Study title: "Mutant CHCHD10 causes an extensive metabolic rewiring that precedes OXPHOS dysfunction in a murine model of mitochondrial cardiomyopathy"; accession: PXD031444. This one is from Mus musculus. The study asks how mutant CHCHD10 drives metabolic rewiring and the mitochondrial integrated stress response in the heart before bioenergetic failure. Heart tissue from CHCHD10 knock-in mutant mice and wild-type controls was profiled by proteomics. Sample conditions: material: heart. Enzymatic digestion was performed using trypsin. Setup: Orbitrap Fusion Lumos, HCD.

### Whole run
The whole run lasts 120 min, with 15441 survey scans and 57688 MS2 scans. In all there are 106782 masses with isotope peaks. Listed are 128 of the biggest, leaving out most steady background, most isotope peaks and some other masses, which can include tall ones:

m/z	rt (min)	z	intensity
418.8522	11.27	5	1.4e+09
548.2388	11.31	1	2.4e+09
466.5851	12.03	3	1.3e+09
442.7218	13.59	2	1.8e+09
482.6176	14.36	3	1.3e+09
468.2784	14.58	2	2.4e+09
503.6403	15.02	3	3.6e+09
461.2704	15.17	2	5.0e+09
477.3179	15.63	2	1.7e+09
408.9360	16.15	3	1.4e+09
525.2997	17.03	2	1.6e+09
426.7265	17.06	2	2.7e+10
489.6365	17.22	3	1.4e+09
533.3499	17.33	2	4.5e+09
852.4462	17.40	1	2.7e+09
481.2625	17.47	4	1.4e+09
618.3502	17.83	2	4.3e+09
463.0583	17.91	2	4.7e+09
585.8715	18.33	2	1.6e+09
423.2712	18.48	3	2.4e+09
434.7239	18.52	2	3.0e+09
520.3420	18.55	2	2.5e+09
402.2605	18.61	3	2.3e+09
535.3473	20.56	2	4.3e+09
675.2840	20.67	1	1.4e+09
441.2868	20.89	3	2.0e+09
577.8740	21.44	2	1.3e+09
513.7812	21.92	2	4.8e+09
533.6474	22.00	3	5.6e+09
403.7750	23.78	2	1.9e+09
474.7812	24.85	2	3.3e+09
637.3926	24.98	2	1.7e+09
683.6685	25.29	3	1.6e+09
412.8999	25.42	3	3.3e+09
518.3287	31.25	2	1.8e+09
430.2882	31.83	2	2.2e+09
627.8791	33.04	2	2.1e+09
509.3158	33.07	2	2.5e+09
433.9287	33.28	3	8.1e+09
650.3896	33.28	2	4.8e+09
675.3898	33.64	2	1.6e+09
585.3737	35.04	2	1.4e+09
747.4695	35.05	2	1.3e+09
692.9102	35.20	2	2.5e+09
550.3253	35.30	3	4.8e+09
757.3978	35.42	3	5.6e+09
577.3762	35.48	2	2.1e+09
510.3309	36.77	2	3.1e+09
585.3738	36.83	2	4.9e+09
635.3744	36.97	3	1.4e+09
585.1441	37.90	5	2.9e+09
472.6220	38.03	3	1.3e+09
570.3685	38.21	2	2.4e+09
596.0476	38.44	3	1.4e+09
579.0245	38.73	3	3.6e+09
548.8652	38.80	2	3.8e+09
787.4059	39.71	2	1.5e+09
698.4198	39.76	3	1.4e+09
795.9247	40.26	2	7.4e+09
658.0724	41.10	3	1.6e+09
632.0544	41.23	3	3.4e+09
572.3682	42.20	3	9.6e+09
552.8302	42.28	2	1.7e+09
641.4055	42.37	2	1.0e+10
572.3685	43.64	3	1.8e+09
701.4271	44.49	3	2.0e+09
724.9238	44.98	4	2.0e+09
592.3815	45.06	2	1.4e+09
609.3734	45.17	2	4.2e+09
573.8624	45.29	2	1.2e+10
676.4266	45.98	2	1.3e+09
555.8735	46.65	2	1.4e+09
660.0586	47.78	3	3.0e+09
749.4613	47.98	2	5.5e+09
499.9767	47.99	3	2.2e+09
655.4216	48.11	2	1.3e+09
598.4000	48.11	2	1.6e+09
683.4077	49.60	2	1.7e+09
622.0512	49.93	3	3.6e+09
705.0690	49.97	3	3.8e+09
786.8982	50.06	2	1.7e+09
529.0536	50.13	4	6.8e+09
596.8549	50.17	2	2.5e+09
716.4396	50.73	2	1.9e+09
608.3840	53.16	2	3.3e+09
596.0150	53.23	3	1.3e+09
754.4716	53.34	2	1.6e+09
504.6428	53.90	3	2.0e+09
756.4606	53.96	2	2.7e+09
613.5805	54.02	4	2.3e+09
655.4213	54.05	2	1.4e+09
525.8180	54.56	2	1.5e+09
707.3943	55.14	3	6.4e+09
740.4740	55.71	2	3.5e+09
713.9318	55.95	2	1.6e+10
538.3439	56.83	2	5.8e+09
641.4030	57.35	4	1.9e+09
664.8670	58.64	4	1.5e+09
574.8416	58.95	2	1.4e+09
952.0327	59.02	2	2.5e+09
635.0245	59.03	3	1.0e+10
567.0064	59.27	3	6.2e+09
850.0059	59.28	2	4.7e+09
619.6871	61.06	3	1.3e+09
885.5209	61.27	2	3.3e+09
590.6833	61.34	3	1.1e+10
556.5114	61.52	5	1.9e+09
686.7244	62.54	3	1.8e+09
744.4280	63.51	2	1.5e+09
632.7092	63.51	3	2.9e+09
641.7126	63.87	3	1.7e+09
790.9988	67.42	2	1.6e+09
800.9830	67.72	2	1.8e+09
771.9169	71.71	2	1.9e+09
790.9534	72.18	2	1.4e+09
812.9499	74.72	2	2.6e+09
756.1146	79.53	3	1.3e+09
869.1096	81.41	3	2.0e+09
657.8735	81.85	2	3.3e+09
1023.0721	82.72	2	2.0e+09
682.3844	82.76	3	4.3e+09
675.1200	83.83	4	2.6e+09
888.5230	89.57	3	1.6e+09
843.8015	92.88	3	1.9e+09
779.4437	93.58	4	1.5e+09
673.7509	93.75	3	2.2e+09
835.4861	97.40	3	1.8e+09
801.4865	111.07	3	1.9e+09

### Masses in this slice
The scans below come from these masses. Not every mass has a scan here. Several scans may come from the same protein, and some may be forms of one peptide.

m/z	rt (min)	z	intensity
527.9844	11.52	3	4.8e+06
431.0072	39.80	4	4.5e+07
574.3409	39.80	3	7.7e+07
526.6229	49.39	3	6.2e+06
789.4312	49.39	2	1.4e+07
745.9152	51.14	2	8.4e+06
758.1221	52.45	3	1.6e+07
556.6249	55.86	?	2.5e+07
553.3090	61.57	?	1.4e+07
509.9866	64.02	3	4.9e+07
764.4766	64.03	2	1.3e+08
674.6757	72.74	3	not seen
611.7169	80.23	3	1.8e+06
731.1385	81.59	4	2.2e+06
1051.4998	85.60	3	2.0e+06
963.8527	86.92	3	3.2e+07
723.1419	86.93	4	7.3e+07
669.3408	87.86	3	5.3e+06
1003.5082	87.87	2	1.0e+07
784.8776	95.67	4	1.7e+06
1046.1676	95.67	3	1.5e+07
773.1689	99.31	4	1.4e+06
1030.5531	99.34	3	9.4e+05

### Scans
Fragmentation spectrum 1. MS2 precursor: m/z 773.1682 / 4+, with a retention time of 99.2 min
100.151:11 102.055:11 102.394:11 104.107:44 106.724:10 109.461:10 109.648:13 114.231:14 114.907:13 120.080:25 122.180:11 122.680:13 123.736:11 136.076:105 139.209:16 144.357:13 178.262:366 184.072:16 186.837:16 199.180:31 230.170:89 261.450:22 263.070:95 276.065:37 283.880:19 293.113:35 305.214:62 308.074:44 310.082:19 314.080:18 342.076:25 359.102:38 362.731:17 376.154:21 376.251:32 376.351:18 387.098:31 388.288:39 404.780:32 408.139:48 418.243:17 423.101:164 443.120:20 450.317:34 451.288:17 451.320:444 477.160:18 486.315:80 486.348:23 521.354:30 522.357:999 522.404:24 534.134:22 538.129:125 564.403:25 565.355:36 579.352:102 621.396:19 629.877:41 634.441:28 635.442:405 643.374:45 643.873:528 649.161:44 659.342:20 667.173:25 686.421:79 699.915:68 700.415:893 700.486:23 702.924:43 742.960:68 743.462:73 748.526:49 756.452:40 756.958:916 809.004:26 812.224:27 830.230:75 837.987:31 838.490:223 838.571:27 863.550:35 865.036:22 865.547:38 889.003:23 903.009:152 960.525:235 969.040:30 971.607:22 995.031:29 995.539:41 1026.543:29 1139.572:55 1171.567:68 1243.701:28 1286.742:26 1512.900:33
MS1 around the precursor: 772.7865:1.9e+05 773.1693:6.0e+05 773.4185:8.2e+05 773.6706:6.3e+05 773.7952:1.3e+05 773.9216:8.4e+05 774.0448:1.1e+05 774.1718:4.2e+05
Putative peptide: [TMTpro]-AK[TMTpro]YWELIYEDC[Carbamidomethyl]M[Oxidation]DLIAK[TMTpro] 99%
Ion assignments:
- 451.32: y1+
- 522.36: y2+
- 635.44: y3+
- 748.53: y4+
- 863.55: y5+
- 376.25: b1+
- 404.78: b2++
- 486.32: b3++
- 579.35: b4++
- 1286.74: b5+
- 643.87: b5++
- 700.42: b6++
- 1512.90: b7+
- 756.96: b7++
- 838.49: b8++
- 903.01: b9++
- 960.53: b10++
- 1171.57: b13++
- 263.07: internal M[Oxidation]D
- 276.07: internal DC[Carbamidomethyl]
- 293.11: internal YE
- 308.07: internal C[Carbamidomethyl]M[Oxidation]
- 376.15: internal M[Oxidation]DL
- 408.14: internal YED
- 423.10: internal DC[Carbamidomethyl]M[Oxidation]
- 538.13: internal DC[Carbamidomethyl]M[Oxidation]D
- 102.06: imm E
- 136.08: imm Y
- 305.21: cleaved tag

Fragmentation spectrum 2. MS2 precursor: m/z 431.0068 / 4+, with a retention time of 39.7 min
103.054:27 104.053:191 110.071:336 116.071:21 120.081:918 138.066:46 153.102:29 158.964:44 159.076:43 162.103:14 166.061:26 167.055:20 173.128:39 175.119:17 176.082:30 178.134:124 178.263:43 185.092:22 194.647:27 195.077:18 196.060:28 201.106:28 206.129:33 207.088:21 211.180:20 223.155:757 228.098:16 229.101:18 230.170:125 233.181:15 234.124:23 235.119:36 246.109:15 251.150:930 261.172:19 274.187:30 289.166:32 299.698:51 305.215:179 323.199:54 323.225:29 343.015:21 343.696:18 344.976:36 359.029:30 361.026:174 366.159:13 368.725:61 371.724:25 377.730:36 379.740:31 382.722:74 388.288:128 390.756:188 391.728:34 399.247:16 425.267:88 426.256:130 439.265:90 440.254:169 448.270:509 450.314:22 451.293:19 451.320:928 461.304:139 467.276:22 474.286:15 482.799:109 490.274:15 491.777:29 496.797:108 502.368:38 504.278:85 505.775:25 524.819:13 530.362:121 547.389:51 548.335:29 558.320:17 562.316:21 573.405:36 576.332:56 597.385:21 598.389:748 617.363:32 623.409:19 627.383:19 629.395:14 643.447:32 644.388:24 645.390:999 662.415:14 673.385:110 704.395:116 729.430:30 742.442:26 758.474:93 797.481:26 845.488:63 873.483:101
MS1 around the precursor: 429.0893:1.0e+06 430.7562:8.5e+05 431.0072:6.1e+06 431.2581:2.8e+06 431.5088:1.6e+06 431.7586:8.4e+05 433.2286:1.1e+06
Putative peptide: HLPK[TMTpro]DPMFK[TMTpro] 98%
Ion assignments:
- 451.32: y1+
- 598.39: y2+
- 299.70: y2++
- 729.43: y3+
- 251.15: b2+
- 390.76: b4++
- 448.27: b5++
- 496.80: b6++
- 562.32: b7++
- 439.27: b5-H2O++
- 223.16: a2+
- 201.11: internal PM-CO
- 229.10: internal PM
- 502.37: internal PK[TMTpro]-CO
- 530.36: internal PK[TMTpro]
- 548.34: internal K[TMTpro]D
- 643.45: internal LPK[TMTpro]
- 645.39: internal PK[TMTpro]D
- 742.44: internal PK[TMTpro]DP
- 758.47: internal LPK[TMTpro]D
- 873.48: internal PK[TMTpro]DPM
- 104.05: imm M
- 110.07: imm H
- 120.08: imm F
- 305.22: cleaved tag

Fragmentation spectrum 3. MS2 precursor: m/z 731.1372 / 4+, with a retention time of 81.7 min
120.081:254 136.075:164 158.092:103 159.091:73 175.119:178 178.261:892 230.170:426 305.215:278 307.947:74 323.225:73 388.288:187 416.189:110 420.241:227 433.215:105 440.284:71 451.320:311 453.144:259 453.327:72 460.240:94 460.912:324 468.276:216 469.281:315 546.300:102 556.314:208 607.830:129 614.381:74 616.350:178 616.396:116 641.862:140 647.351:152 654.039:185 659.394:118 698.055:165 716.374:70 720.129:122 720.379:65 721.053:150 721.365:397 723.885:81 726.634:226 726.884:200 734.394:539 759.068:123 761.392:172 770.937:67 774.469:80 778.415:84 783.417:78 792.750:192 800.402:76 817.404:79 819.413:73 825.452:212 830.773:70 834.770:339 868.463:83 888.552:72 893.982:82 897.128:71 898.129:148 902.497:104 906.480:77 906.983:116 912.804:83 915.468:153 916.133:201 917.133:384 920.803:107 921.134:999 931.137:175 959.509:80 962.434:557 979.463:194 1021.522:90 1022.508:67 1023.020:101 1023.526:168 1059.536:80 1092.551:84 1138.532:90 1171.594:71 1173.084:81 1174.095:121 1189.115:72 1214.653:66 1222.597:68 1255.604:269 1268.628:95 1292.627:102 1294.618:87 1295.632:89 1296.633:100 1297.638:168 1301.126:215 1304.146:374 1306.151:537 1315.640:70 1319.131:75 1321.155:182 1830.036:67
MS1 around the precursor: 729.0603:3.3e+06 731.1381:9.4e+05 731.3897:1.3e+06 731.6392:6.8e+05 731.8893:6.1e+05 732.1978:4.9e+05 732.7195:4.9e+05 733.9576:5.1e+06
Putative peptide: [TMTpro]-DVSDEK[TMTpro]LRDYIW[Dioxidation]NTLNSGR 90%
Ion assignments:
- 175.12: y1+
- 433.22: y4+
- 546.30: y5+
- 647.35: y6+
- 761.39: y7+
- 979.46: y8+
- 1092.55: y9+
- 1255.60: y10+
- 734.39: y15+++
- 834.77: y18+++
- 420.24: b1+
- 721.37: b4+
- 641.86: b6++
- 556.31: b9+++
- 721.05: b12+++
- 759.07: b13+++
- 792.75: b14+++
- 868.46: b16+++
- 158.09: y1-NH3+
- 416.19: y4-NH3+
- 962.43: y8-NH3+
- 825.45: b9-NH3++
- 906.98: b10-NH3++
- 726.63: precursor-H2O++++
- 726.88: precursor-NH3++++
- 136.08: imm Y
- 159.09: imm W
- 305.22: cleaved tag

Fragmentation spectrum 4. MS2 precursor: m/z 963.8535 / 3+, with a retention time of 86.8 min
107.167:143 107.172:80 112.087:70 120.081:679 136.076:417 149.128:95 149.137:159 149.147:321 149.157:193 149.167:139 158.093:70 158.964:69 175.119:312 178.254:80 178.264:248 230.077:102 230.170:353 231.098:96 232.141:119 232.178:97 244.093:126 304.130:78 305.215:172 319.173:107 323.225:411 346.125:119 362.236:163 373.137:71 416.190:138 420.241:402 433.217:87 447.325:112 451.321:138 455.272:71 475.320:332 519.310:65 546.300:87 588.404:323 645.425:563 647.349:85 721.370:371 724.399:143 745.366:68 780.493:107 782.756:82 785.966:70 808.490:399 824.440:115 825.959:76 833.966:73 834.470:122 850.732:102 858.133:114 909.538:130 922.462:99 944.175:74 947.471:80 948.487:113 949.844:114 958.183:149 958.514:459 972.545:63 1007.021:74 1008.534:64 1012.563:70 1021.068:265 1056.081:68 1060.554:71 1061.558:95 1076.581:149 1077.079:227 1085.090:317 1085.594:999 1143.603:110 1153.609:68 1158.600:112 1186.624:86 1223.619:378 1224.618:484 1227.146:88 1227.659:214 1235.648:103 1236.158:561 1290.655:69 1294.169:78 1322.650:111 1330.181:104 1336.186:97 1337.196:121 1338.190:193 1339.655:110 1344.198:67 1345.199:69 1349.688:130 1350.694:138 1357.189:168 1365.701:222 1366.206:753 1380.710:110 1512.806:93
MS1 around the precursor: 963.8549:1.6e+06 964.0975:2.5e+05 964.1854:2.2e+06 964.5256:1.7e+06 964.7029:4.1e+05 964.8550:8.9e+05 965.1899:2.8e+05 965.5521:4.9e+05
Compared with scan 3, this peptide measures about 31.98 Da lighter. The peaks in common include scan 3's b1+, b4+, y1+, y4+, y5+ and y6+. Shifted by that mass: that scan's y8+ to 947.47, y9+ to 1060.55, y10+ to 1223.62.
Putative peptide: [TMTpro]-DVSDEK[TMTpro]LRDYIWNTLNSGR 99%
Ion assignments:
- 175.12: y1+
- 232.14: y2+
- 319.17: y3+
- 433.22: y4+
- 546.30: y5+
- 647.35: y6+
- 947.47: y8+
- 1060.55: y9+
- 1223.62: y10+
- 1085.09: y15++
- 1235.65: y18++
- 420.24: b1+
- 519.31: b2+
- 721.37: b4+
- 833.97: b9++
- 158.09: y1-NH3+
- 416.19: y4-NH3+
- 1076.58: y15-NH3++
- 1227.15: y18-NH3++
- 1056.08: b12-H2O++
- 958.18: precursor-NH3+++
- 112.09: imm R-NH3
- 136.08: imm Y
- 305.22: cleaved tag
- 834.47: b9++ iso1
- 958.51: precursor-NH3+++ iso1
- 1077.08: y15-NH3++ iso1
- 1224.62: y10+ iso1

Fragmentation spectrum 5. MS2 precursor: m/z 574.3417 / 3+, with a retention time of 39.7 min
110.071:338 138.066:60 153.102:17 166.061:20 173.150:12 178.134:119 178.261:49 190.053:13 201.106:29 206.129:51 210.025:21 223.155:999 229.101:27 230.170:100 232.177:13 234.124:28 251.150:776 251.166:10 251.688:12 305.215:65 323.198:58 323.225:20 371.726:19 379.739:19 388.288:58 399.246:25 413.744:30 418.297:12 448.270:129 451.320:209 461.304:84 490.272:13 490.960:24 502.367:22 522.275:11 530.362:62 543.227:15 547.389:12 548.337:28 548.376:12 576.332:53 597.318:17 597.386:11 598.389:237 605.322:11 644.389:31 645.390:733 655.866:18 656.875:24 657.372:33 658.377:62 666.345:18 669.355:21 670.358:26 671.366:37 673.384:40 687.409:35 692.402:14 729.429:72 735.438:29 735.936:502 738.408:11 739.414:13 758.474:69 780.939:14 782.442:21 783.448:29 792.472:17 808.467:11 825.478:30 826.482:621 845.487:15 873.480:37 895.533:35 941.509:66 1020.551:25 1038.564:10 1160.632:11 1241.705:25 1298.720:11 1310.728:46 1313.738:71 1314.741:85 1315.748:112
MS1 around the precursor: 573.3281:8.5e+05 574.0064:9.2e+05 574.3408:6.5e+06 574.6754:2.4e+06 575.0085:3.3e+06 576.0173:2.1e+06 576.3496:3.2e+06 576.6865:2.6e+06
Same neutral mass as scan 2, at another charge and at about the same time. Recurring here: that scan's b2+, b5++, y1+, y2+ and y3+.
Putative peptide: HLPK[TMTpro]DPMFK[TMTpro] 99%
Ion assignments:
- 451.32: y1+
- 598.39: y2+
- 729.43: y3+
- 826.48: y4+
- 413.74: y4++
- 941.51: y5+
- 687.41: y6++
- 735.94: y7++
- 490.96: y7+++
- 792.47: y8++
- 251.15: b2+
- 895.53: b5+
- 448.27: b5++
- 808.47: y4-H2O+
- 223.16: a2+
- 201.11: internal PM-CO
- 229.10: internal PM
- 502.37: internal PK[TMTpro]-CO
- 530.36: internal PK[TMTpro]
- 548.34: internal K[TMTpro]D
- 645.39: internal PK[TMTpro]D
- 758.47: internal LPK[TMTpro]D
- 873.48: internal PK[TMTpro]DPM
- 1020.55: internal PK[TMTpro]DPMF
- 110.07: imm H
- 305.22: cleaved tag

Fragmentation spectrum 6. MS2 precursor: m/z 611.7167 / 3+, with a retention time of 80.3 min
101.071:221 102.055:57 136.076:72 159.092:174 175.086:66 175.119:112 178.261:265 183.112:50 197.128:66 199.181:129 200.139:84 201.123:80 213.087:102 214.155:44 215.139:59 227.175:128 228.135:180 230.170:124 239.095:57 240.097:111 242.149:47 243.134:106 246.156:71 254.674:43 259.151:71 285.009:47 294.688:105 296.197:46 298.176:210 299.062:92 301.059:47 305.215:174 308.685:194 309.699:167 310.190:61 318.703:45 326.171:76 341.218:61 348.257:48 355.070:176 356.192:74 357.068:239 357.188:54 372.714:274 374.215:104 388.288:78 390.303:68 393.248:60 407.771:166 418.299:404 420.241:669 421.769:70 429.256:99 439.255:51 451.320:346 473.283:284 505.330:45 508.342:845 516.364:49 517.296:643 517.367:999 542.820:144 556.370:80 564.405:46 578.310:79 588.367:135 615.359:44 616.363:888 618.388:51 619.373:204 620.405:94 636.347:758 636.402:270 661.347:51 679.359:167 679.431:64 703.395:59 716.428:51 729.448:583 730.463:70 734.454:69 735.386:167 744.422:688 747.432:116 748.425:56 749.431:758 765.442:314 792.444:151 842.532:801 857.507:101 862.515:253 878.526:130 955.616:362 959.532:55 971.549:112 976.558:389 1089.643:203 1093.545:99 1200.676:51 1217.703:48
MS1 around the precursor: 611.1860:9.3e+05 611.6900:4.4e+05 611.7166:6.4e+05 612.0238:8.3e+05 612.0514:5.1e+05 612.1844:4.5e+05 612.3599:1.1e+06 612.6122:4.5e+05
Putative peptide: [TMTpro]-IVPDILLEQGK[TMTpro] 99%
Ion assignments:
- 451.32: y1+
- 508.34: y2+
- 254.67: y2++
- 636.40: y3+
- 318.70: y3++
- 765.44: y4+
- 878.53: y5+
- 418.30: b1+
- 517.37: b2+
- 729.45: b4+
- 842.53: b5+
- 955.62: b6+
- 618.39: y3-H2O+
- 619.37: y3-NH3+
- 310.19: y3-NH3++
- 747.43: y4-H2O+
- 390.30: a1+
- 326.17: internal PDI
- 439.26: internal PDIL
- 101.07: imm Q
- 102.06: imm E
- 305.22: cleaved tag
Probably co-isolated: [TMTpro]-DPVQLNLLYVQAR [z=3] - y1+ 175.12, y2+ 246.16, y3+ 374.22, y4+ 473.28, b2+ 517.30, b3+ 616.36, y5+ 636.35, b4+ 744.42, y6+ 749.43, b5+ 857.51, y7+ 862.52, b6+ 971.55, y8+ 976.56, y9+ 1089.64, y10+ 1217.70

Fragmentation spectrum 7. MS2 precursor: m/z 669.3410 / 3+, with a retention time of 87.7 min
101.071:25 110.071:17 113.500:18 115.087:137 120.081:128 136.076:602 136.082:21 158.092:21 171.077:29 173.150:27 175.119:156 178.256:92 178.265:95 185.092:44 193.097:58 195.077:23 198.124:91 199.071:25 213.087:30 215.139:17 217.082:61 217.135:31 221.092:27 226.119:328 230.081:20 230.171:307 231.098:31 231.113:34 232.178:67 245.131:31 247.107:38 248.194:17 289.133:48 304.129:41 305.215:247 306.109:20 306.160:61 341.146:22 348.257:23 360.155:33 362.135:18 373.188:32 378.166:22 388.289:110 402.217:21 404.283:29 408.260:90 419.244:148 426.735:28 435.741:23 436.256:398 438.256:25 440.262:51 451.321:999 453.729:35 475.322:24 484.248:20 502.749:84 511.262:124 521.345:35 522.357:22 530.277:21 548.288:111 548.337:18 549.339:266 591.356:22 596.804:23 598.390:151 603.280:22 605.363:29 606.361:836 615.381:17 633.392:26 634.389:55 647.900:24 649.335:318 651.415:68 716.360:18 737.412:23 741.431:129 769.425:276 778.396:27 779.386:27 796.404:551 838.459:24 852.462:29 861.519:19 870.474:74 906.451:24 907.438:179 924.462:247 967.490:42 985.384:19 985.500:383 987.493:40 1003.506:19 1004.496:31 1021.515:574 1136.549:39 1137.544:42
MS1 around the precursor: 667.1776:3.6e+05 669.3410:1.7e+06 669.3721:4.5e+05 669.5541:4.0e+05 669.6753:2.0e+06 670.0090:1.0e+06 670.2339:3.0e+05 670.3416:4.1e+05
Putative peptide: [TMTpro]-MLGYTDPQFTELMR 99%
Ion assignments:
- 175.12: y1+
- 306.16: y2+
- 419.24: y3+
- 548.29: y4+
- 649.34: y5+
- 796.40: y6+
- 924.46: y7+
- 1021.52: y8+
- 511.26: y8++
- 1136.55: y9+
- 436.26: b1+
- 549.34: b2+
- 606.36: b3+
- 769.43: b4+
- 870.47: b5+
- 985.50: b6+
- 158.09: y1-NH3+
- 289.13: y2-NH3+
- 402.22: y3-NH3+
- 530.28: y4-H2O+
- 778.40: y6-H2O+
- 906.45: y7-H2O+
- 907.44: y7-NH3+
- 453.73: y7-H2O++
- 1003.51: y8-H2O+
- 1004.50: y8-NH3+
- 502.75: y8-NH3++
- 852.46: b5-H2O+
- 967.49: b6-H2O+
- 408.26: a1+
- 521.35: a2+
- 741.43: a4+
- 185.09: internal DP-CO
- 193.10: internal GY-CO
- 198.12: internal PQ-CO
- 199.07: internal TD-H2O
- 213.09: internal DP
- 217.08: internal TD
- 221.09: internal GY
- 226.12: internal PQ
- 231.10: internal TE
- 245.13: internal LM
- 341.15: internal DPQ
- 360.16: internal FTE-H2O
- 373.19: internal PQF
- 378.17: internal FTE
- 603.28: internal PQFTE
- 716.36: internal PQFTEL
- 101.07: imm Q
- 120.08: imm F
- 136.08: imm Y
- 305.22: cleaved tag
- 1137.54: y9+ iso1

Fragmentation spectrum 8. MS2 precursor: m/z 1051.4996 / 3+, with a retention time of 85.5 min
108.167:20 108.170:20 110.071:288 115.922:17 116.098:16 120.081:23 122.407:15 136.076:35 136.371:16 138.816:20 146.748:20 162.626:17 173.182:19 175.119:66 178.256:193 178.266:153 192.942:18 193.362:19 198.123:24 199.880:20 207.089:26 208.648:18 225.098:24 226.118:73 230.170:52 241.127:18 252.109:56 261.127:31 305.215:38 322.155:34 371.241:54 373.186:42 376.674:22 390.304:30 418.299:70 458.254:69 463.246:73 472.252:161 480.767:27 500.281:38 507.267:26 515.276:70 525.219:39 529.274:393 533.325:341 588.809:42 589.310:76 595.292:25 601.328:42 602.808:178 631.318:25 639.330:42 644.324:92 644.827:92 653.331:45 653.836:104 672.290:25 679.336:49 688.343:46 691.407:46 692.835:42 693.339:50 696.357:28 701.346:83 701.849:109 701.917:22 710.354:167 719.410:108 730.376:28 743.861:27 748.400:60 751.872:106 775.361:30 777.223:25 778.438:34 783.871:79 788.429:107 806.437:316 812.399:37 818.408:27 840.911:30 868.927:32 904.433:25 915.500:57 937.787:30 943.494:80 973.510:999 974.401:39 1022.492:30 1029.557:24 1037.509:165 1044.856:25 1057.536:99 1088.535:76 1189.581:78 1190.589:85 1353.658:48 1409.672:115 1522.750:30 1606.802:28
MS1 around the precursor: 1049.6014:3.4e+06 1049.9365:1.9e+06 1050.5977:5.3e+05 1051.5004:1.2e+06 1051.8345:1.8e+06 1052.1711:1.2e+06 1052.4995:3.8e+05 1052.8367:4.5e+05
Putative peptide: [TMTpro]-LDWSHNFTNM[Oxidation]LGYTDPQFTELM[Oxidation]R 99%
Ion assignments:
- 175.12: y1+
- 322.16: y2+
- 812.40: y6+
- 1037.51: y8+
- 418.30: b1+
- 533.33: b2+
- 719.41: b3+
- 806.44: b4+
- 943.49: b5+
- 472.25: b5++
- 1057.54: b6+
- 529.27: b6++
- 602.81: b7++
- 653.33: b8++
- 710.35: b9++
- 783.87: b10++
- 868.93: b12++
- 371.24: y3-CH4SO+
- 500.28: y4-CH4SO+
- 601.33: y5-CH4SO+
- 748.40: y6-CH4SO+
- 973.51: y8-CH4SO+
- 1088.54: y9-CH4SO+
- 1189.58: y10-CH4SO+
- 1409.67: y12-CH4SO+
- 1522.75: y13-CH4SO+
- 788.43: b4-H2O+
- 463.25: b5-H2O++
- 644.32: b8-H2O++
- 701.35: b9-H2O++
- 775.36: b10-NH3++
- 390.30: a1+
- 691.41: a3+
- 778.44: a4+
- 915.50: a5+
- 198.12: internal PQ-CO
- 207.09: internal SH-H2O
- 225.10: internal SH
- 226.12: internal PQ
- 252.11: internal HN
- 261.13: internal M[Oxidation]L
- 373.19: internal PQF
- 525.22: internal WSHN
- 110.07: imm H
- 120.08: imm F
- 136.08: imm Y
- 305.22: cleaved tag
- 644.83: b8-H2O++ iso1
- 701.85: b9-H2O++ iso1
- 1190.59: y10-CH4SO+ iso1

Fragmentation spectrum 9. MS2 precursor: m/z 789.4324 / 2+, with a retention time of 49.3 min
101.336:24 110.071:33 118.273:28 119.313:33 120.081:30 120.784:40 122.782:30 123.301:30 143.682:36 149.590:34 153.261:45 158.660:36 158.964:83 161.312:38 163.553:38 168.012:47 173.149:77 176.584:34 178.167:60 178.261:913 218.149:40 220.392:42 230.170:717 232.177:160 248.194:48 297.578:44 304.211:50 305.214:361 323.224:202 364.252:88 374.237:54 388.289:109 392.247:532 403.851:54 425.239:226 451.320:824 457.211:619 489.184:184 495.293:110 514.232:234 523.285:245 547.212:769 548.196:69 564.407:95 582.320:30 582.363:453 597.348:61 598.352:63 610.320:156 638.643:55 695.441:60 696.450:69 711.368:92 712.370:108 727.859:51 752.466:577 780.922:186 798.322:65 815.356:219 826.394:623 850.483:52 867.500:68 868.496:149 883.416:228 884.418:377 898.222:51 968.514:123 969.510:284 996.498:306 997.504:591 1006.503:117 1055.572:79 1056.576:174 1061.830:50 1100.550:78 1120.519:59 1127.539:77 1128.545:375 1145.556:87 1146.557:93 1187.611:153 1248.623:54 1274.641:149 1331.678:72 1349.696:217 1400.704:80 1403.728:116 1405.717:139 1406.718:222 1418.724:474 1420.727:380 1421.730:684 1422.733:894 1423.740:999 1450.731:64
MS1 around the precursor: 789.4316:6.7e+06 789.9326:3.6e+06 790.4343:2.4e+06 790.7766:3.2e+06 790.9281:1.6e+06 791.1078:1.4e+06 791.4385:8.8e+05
Putative peptide: [TMTpro]-SMSTDGLMK[TMTpro] 99%
Ion assignments:
- 451.32: y1+
- 582.36: y2+
- 695.44: y3+
- 752.47: y4+
- 867.50: y5+
- 1055.57: y7+
- 392.25: b1+
- 523.29: b2+
- 610.32: b3+
- 711.37: b4+
- 826.39: b5+
- 883.42: b6+
- 996.50: b7+
- 1127.54: b8+
- 364.25: a1+
- 495.29: a2+
- 582.32: a3+
- 780.92: precursor-NH3++
- 305.21: cleaved tag

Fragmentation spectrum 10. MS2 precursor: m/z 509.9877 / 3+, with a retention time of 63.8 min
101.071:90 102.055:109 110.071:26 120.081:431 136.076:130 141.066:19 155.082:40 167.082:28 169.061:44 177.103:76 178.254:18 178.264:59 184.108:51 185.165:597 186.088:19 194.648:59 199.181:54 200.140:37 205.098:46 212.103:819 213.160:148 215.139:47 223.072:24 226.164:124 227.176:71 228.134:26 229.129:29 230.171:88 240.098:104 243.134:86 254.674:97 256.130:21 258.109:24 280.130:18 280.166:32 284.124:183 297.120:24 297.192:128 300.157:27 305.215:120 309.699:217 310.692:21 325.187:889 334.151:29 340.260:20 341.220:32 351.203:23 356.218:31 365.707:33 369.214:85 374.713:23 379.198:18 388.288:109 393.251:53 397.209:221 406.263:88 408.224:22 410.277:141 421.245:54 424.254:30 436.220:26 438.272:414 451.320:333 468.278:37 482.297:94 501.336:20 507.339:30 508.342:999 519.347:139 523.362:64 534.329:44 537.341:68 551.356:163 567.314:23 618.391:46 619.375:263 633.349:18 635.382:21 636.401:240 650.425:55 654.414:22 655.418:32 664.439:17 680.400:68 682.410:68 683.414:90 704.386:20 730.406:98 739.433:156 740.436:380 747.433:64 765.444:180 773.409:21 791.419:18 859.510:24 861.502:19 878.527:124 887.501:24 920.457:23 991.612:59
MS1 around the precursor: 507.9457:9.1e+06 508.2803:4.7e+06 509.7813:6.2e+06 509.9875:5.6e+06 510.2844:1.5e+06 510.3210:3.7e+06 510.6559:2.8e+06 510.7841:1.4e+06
Putative peptide: IVPNILLEQGK[TMTpro] 99%
Ion assignments:
- 451.32: y1+
- 226.16: y1++
- 508.34: y2+
- 254.67: y2++
- 636.40: y3+
- 765.44: y4+
- 878.53: y5+
- 991.61: y6+
- 213.16: b2+
- 424.25: b4+
- 537.34: b5+
- 650.43: b6+
- 618.39: y3-H2O+
- 619.38: y3-NH3+
- 747.43: y4-H2O+
- 374.71: y4-NH3++
- 861.50: y5-NH3+
- 185.17: a2+
- 325.19: internal PNI
- 340.26: internal ILL
- 341.22: internal NIL
- 356.22: internal LLE
- 438.27: internal PNIL
- 551.36: internal PNILL
- 680.40: internal PNILLE
- 101.07: imm Q
- 102.06: imm E
- 305.22: cleaved tag

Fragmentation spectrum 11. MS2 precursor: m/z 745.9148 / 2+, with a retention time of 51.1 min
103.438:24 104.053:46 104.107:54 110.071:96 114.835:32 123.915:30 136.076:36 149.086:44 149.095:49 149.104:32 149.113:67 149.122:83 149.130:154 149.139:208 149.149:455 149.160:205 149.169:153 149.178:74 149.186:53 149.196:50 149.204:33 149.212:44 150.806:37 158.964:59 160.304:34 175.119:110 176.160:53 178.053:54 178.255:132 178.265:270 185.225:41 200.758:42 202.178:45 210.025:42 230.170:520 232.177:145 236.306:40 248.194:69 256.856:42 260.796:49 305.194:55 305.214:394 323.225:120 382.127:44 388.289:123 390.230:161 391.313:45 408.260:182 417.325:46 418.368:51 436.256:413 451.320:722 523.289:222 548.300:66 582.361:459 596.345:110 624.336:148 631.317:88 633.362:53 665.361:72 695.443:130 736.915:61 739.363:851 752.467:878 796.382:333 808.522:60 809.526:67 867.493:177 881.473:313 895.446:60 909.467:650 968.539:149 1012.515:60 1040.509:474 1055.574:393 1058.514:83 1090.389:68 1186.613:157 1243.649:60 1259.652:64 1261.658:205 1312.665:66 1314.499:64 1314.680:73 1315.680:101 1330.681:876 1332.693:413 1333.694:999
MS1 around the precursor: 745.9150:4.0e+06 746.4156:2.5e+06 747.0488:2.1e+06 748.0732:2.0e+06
Relative to scan 9, this peptide measures about 87.04 Da lighter. The peaks in common include that scan's y1+, y2+, y3+, y4+, y5+ and y7+. Shifted by that mass: scan 9's b2+ to 436.26 (b1+ here), b3+ to 523.29 (b2+ here), b4+ to 624.34 (b3+ here), b5+ to 739.36 (b4+ here), b6+ to 796.38 (b5+ here).
Putative peptide: [TMTpro]-MSTDGLMK[TMTpro] 99%
Ion assignments:
- 451.32: y1+
- 582.36: y2+
- 695.44: y3+
- 752.47: y4+
- 867.49: y5+
- 968.54: y6+
- 1055.57: y7+
- 436.26: b1+
- 523.29: b2+
- 624.34: b3+
- 739.36: b4+
- 796.38: b5+
- 909.47: b6+
- 1040.51: b7+
- 408.26: a1+
- 596.35: a3+
- 881.47: a6+
- 1012.52: a7+
- 736.92: precursor-H2O++
- 104.05: imm M
- 305.21: cleaved tag

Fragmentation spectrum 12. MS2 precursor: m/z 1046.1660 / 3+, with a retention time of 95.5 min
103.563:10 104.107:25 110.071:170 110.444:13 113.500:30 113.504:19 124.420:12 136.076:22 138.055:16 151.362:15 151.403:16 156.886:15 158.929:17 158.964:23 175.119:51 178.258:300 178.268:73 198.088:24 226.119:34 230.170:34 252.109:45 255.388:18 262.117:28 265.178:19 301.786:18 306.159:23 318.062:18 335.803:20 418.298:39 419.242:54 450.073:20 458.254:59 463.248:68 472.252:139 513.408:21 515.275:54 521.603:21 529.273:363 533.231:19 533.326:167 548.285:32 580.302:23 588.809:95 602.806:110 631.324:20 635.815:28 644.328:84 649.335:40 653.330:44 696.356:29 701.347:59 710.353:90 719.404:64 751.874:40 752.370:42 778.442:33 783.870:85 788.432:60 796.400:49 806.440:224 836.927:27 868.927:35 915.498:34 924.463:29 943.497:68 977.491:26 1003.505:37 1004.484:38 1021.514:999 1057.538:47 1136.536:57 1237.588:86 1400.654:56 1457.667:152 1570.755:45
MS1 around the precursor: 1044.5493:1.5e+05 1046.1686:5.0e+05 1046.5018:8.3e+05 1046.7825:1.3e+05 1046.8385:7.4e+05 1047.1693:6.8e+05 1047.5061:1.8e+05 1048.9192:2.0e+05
Relative to scan 8, this peptide measures about 16.00 Da lighter. Recurring here: that scan's b6+, b6++, b7++, b8++, b9++, b10++, b12++ and y1+. Moved by the same mass: that scan's y2+ to 306.16, y6+ to 796.40, y8+ to 1021.51.
Putative peptide: [TMTpro]-LDWSHNFTNM[Oxidation]LGYTDPQFTELMR 99%
Ion assignments:
- 175.12: y1+
- 306.16: y2+
- 419.24: y3+
- 548.29: y4+
- 649.34: y5+
- 796.40: y6+
- 924.46: y7+
- 1021.51: y8+
- 1136.54: y9+
- 1237.59: y10+
- 1400.65: y11+
- 1457.67: y12+
- 1570.76: y13+
- 418.30: b1+
- 533.33: b2+
- 719.40: b3+
- 806.44: b4+
- 943.50: b5+
- 472.25: b5++
- 1057.54: b6+
- 529.27: b6++
- 602.81: b7++
- 653.33: b8++
- 710.35: b9++
- 783.87: b10++
- 868.93: b12++
- 631.32: y5-H2O+
- 1003.51: y8-H2O+
- 1004.48: y8-NH3+
- 788.43: b4-H2O+
- 463.25: b5-H2O++
- 644.33: b8-H2O++
- 701.35: b9-H2O++
- 778.44: a4+
- 915.50: a5+
- 226.12: internal PQ
- 252.11: internal HN
- 262.12: internal NF
- 110.07: imm H
- 136.08: imm Y

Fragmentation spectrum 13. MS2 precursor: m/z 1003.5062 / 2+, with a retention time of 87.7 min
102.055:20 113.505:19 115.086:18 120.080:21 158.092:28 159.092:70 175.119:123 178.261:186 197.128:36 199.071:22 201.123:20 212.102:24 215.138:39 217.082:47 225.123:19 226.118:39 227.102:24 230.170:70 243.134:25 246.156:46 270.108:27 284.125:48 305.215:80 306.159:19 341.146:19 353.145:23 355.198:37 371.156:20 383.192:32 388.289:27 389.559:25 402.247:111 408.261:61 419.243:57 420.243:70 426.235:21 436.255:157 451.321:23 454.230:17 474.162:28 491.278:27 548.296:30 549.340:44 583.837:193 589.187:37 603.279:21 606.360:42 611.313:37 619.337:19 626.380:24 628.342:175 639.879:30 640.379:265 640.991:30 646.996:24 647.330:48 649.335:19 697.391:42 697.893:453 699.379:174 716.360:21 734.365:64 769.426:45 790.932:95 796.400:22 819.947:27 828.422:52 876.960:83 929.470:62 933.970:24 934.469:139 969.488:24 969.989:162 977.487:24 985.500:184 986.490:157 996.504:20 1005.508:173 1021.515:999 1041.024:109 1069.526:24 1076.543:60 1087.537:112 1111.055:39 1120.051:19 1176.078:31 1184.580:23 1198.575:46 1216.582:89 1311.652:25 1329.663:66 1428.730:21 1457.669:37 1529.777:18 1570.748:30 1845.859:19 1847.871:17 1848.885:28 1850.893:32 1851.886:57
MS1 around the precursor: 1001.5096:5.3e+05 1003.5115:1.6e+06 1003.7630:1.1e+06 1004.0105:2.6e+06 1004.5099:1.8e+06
Same neutral mass as scan 7, in a different charge state and at about the same time. The peaks in common include that scan's b4+, b6+, y1+, y2+, y3+, y5+, y6+ and y8+.
Putative peptide: [TMTpro]-MLGYTDPQFTELMR 99%
Ion assignments:
- 175.12: y1+
- 306.16: y2+
- 419.24: y3+
- 649.34: y5+
- 796.40: y6+
- 1021.52: y8+
- 1457.67: y12+
- 1570.75: y13+
- 436.26: b1+
- 549.34: b2+
- 606.36: b3+
- 769.43: b4+
- 985.50: b6+
- 158.09: y1-NH3+
- 408.26: a1+
- 341.15: internal DPQ
- 603.28: internal PQFTE
- 716.36: internal PQFTEL
- 102.06: imm E
- 120.08: imm F
- 305.22: cleaved tag

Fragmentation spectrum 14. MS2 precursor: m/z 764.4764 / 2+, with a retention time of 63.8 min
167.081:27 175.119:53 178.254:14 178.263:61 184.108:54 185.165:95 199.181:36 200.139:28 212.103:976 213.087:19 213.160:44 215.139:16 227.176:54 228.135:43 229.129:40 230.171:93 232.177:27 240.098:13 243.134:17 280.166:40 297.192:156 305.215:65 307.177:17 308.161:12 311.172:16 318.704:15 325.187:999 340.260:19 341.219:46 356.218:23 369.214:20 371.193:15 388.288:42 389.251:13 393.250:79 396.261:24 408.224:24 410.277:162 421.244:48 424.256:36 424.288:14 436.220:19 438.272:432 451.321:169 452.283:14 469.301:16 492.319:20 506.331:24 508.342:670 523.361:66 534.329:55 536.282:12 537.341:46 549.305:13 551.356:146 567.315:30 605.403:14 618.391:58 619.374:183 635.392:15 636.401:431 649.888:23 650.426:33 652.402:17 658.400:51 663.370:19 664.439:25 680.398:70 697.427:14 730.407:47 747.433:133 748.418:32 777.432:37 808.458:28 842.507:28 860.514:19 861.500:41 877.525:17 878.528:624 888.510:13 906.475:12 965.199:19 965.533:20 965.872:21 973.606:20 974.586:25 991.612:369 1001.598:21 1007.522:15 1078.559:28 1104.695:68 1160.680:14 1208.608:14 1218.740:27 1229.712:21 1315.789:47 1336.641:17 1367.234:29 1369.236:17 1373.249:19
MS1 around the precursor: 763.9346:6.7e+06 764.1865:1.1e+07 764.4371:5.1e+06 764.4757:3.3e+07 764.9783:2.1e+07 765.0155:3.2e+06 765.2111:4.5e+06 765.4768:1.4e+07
Same neutral mass as scan 10, at another charge and at about the same time. Recurring here: that scan's b4+, b5+, b6+, y1+, y2+, y3+, y5+ and y6+.
Putative peptide: IVPNILLEQGK[TMTpro] 99%
Ion assignments:
- 451.32: y1+
- 508.34: y2+
- 636.40: y3+
- 878.53: y5+
- 991.61: y6+
- 1104.70: y7+
- 1218.74: y8+
- 1315.79: y9+
- 658.40: y9++
- 213.16: b2+
- 424.26: b4+
- 537.34: b5+
- 650.43: b6+
- 618.39: y3-H2O+
- 619.37: y3-NH3+
- 747.43: y4-H2O+
- 748.42: y4-NH3+
- 860.51: y5-H2O+
- 861.50: y5-NH3+
- 973.61: y6-H2O+
- 974.59: y6-NH3+
- 649.89: y9-NH3++
- 185.17: a2+
- 396.26: a4+
- 311.17: internal VPN
- 325.19: internal PNI
- 340.26: internal ILL
- 341.22: internal NIL
- 356.22: internal LLE
- 371.19: internal LEQ
- 438.27: internal PNIL
- 469.30: internal ILLE
- 551.36: internal PNILL
- 680.40: internal PNILLE
- 305.22: cleaved tag

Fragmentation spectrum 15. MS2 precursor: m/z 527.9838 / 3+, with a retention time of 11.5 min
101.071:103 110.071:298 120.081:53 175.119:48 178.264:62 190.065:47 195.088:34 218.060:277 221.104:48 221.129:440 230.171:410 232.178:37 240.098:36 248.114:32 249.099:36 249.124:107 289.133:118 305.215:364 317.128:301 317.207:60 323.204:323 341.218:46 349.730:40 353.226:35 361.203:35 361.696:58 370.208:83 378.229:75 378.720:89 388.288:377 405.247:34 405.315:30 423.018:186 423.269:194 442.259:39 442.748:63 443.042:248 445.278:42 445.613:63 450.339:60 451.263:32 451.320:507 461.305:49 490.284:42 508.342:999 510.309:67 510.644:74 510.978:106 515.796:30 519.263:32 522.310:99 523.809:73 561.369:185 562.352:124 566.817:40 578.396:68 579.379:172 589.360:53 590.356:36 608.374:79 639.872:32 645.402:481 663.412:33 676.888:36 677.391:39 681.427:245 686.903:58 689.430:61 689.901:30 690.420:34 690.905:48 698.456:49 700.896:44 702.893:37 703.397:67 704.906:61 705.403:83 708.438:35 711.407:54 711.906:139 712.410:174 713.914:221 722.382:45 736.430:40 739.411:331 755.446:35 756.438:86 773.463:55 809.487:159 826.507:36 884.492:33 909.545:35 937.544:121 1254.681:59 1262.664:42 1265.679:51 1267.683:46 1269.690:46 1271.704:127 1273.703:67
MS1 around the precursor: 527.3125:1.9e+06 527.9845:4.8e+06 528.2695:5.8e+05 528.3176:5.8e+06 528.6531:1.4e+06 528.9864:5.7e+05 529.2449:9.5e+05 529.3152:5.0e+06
Putative peptide: TFK[TMTpro]QQHGK[TMTpro] 99%
Ion assignments:
- 451.32: y1+
- 508.34: y2+
- 645.40: y3+
- 323.20: y3++
- 773.46: y4+
- 451.26: y5++
- 445.28: y6+++
- 249.12: b2+
- 681.43: b3+
- 341.22: b3++
- 809.49: b4+
- 405.25: b4++
- 937.54: b5+
- 755.45: y4-H2O+
- 756.44: y4-NH3+
- 378.72: y4-NH3++
- 884.49: y5-NH3+
- 442.75: y5-NH3++
- 663.41: b3-H2O+
- 221.13: a2+
- 909.55: a5+
- 522.31: precursor-NH3+++
- 689.43: internal K[TMTpro]QQ
- 708.44: internal FK[TMTpro]Q
- 101.07: imm Q
- 110.07: imm H
- 120.08: imm F
- 305.22: cleaved tag
- 445.61: y6+++ iso1

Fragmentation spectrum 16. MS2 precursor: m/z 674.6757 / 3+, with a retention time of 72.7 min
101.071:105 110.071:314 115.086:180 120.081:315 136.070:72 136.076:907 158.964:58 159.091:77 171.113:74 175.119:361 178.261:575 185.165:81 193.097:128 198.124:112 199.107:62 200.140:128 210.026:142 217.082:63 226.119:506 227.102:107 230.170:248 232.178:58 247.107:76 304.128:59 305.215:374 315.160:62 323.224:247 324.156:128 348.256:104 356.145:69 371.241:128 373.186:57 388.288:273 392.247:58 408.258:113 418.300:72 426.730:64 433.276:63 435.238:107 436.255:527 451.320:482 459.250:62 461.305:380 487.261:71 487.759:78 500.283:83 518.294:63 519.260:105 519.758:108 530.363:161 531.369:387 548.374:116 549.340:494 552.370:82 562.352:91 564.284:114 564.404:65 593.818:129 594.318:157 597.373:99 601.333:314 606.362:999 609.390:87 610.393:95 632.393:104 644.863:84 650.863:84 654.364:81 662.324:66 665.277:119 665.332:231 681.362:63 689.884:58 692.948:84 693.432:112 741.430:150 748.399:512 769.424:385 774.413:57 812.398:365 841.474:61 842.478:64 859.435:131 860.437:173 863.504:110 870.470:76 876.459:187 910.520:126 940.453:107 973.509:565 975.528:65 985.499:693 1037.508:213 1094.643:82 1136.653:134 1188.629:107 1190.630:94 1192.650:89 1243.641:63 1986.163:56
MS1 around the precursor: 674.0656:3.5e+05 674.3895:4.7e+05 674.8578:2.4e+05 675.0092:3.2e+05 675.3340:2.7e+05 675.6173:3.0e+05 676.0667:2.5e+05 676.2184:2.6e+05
Compared with scan 7, this peptide measures about 16.00 Da heavier. Shared peaks include scan 7's b1+, b2+, b3+, b4+, b5+, b6+ and y1+. Moved by the same mass: scan 7's y3+ to 435.24, y4+ to 564.28, y5+ to 665.33, y6+ to 812.40, y7+ to 940.45.
Putative peptide: [TMTpro]-MLGYTDPQFTELM[Oxidation]R 99%
Ion assignments:
- 175.12: y1+
- 435.24: y3+
- 564.28: y4+
- 665.33: y5+
- 812.40: y6+
- 940.45: y7+
- 1037.51: y8+
- 519.26: y8++
- 436.26: b1+
- 549.34: b2+
- 606.36: b3+
- 769.42: b4+
- 870.47: b5+
- 985.50: b6+
- 371.24: y3-CH4SO+
- 500.28: y4-CH4SO+
- 601.33: y5-CH4SO+
- 748.40: y6-CH4SO+
- 876.46: y7-CH4SO+
- 973.51: y8-CH4SO+
- 487.26: y8-CH4SO++
- 408.26: a1+
- 741.43: a4+
- 842.48: a5+
- 373.19: internal PQF
- 101.07: imm Q
- 120.08: imm F
- 136.08: imm Y
- 305.22: cleaved tag
- 487.76: y8-CH4SO++ iso1
- 519.76: y8++ iso1

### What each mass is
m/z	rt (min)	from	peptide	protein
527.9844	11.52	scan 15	TFK[TMTpro]QQHGK[TMTpro]	Cs
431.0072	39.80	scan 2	HLPK[TMTpro]DPMFK[TMTpro]	Cs
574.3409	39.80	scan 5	HLPK[TMTpro]DPMFK[TMTpro]	Cs
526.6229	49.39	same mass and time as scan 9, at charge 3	[TMTpro]-SMSTDGLMK[TMTpro]	Cs
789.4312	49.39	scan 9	[TMTpro]-SMSTDGLMK[TMTpro]	Cs
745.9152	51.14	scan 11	[TMTpro]-MSTDGLMK[TMTpro]	Cs
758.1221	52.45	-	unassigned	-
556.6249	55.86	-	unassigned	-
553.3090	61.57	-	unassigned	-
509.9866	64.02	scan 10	IVPNILLEQGK[TMTpro]	Cs
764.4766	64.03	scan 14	IVPNILLEQGK[TMTpro]	Cs
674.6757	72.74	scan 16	[TMTpro]-MLGYTDPQFTELM[Oxidation]R	Cs
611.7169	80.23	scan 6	[TMTpro]-IVPDILLEQGK[TMTpro]	Cs (or a close relative)
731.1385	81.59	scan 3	[TMTpro]-DVSDEK[TMTpro]LRDYIW[Dioxidation]NTLNSGR	Cs
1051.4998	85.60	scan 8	[TMTpro]-LDWSHNFTNM[Oxidation]LGYTDPQFTELM[Oxidation]R	Cs
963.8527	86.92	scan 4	[TMTpro]-DVSDEK[TMTpro]LRDYIWNTLNSGR	Cs
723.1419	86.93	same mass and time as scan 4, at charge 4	[TMTpro]-DVSDEK[TMTpro]LRDYIWNTLNSGR	Cs
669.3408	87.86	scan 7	[TMTpro]-MLGYTDPQFTELMR	Cs
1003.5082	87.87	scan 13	[TMTpro]-MLGYTDPQFTELMR	Cs
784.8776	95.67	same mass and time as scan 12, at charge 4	[TMTpro]-LDWSHNFTNM[Oxidation]LGYTDPQFTELMR	Cs
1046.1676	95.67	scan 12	[TMTpro]-LDWSHNFTNM[Oxidation]LGYTDPQFTELMR	Cs
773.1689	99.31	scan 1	[TMTpro]-AK[TMTpro]YWELIYEDC[Carbamidomethyl]M[Oxidation]DLIAK[TMTpro]	Cs
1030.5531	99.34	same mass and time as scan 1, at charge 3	[TMTpro]-AK[TMTpro]YWELIYEDC[Carbamidomethyl]M[Oxidation]DLIAK[TMTpro]	Cs

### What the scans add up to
- Scans 1, 2, 3, 4, 5, 6, 7, 8, 9, 10, 11, 12, 13, 14, 15 and 16: 10 peptides of Citrate synthase, mitochondrial (Cs, Q9CZU6). These scans cover residues 50-57, 192-208, 234-256, 322-340, 367-375, 383-393 and 451-459 of its 464 residues. 1 of the peptides could also come from a close relative.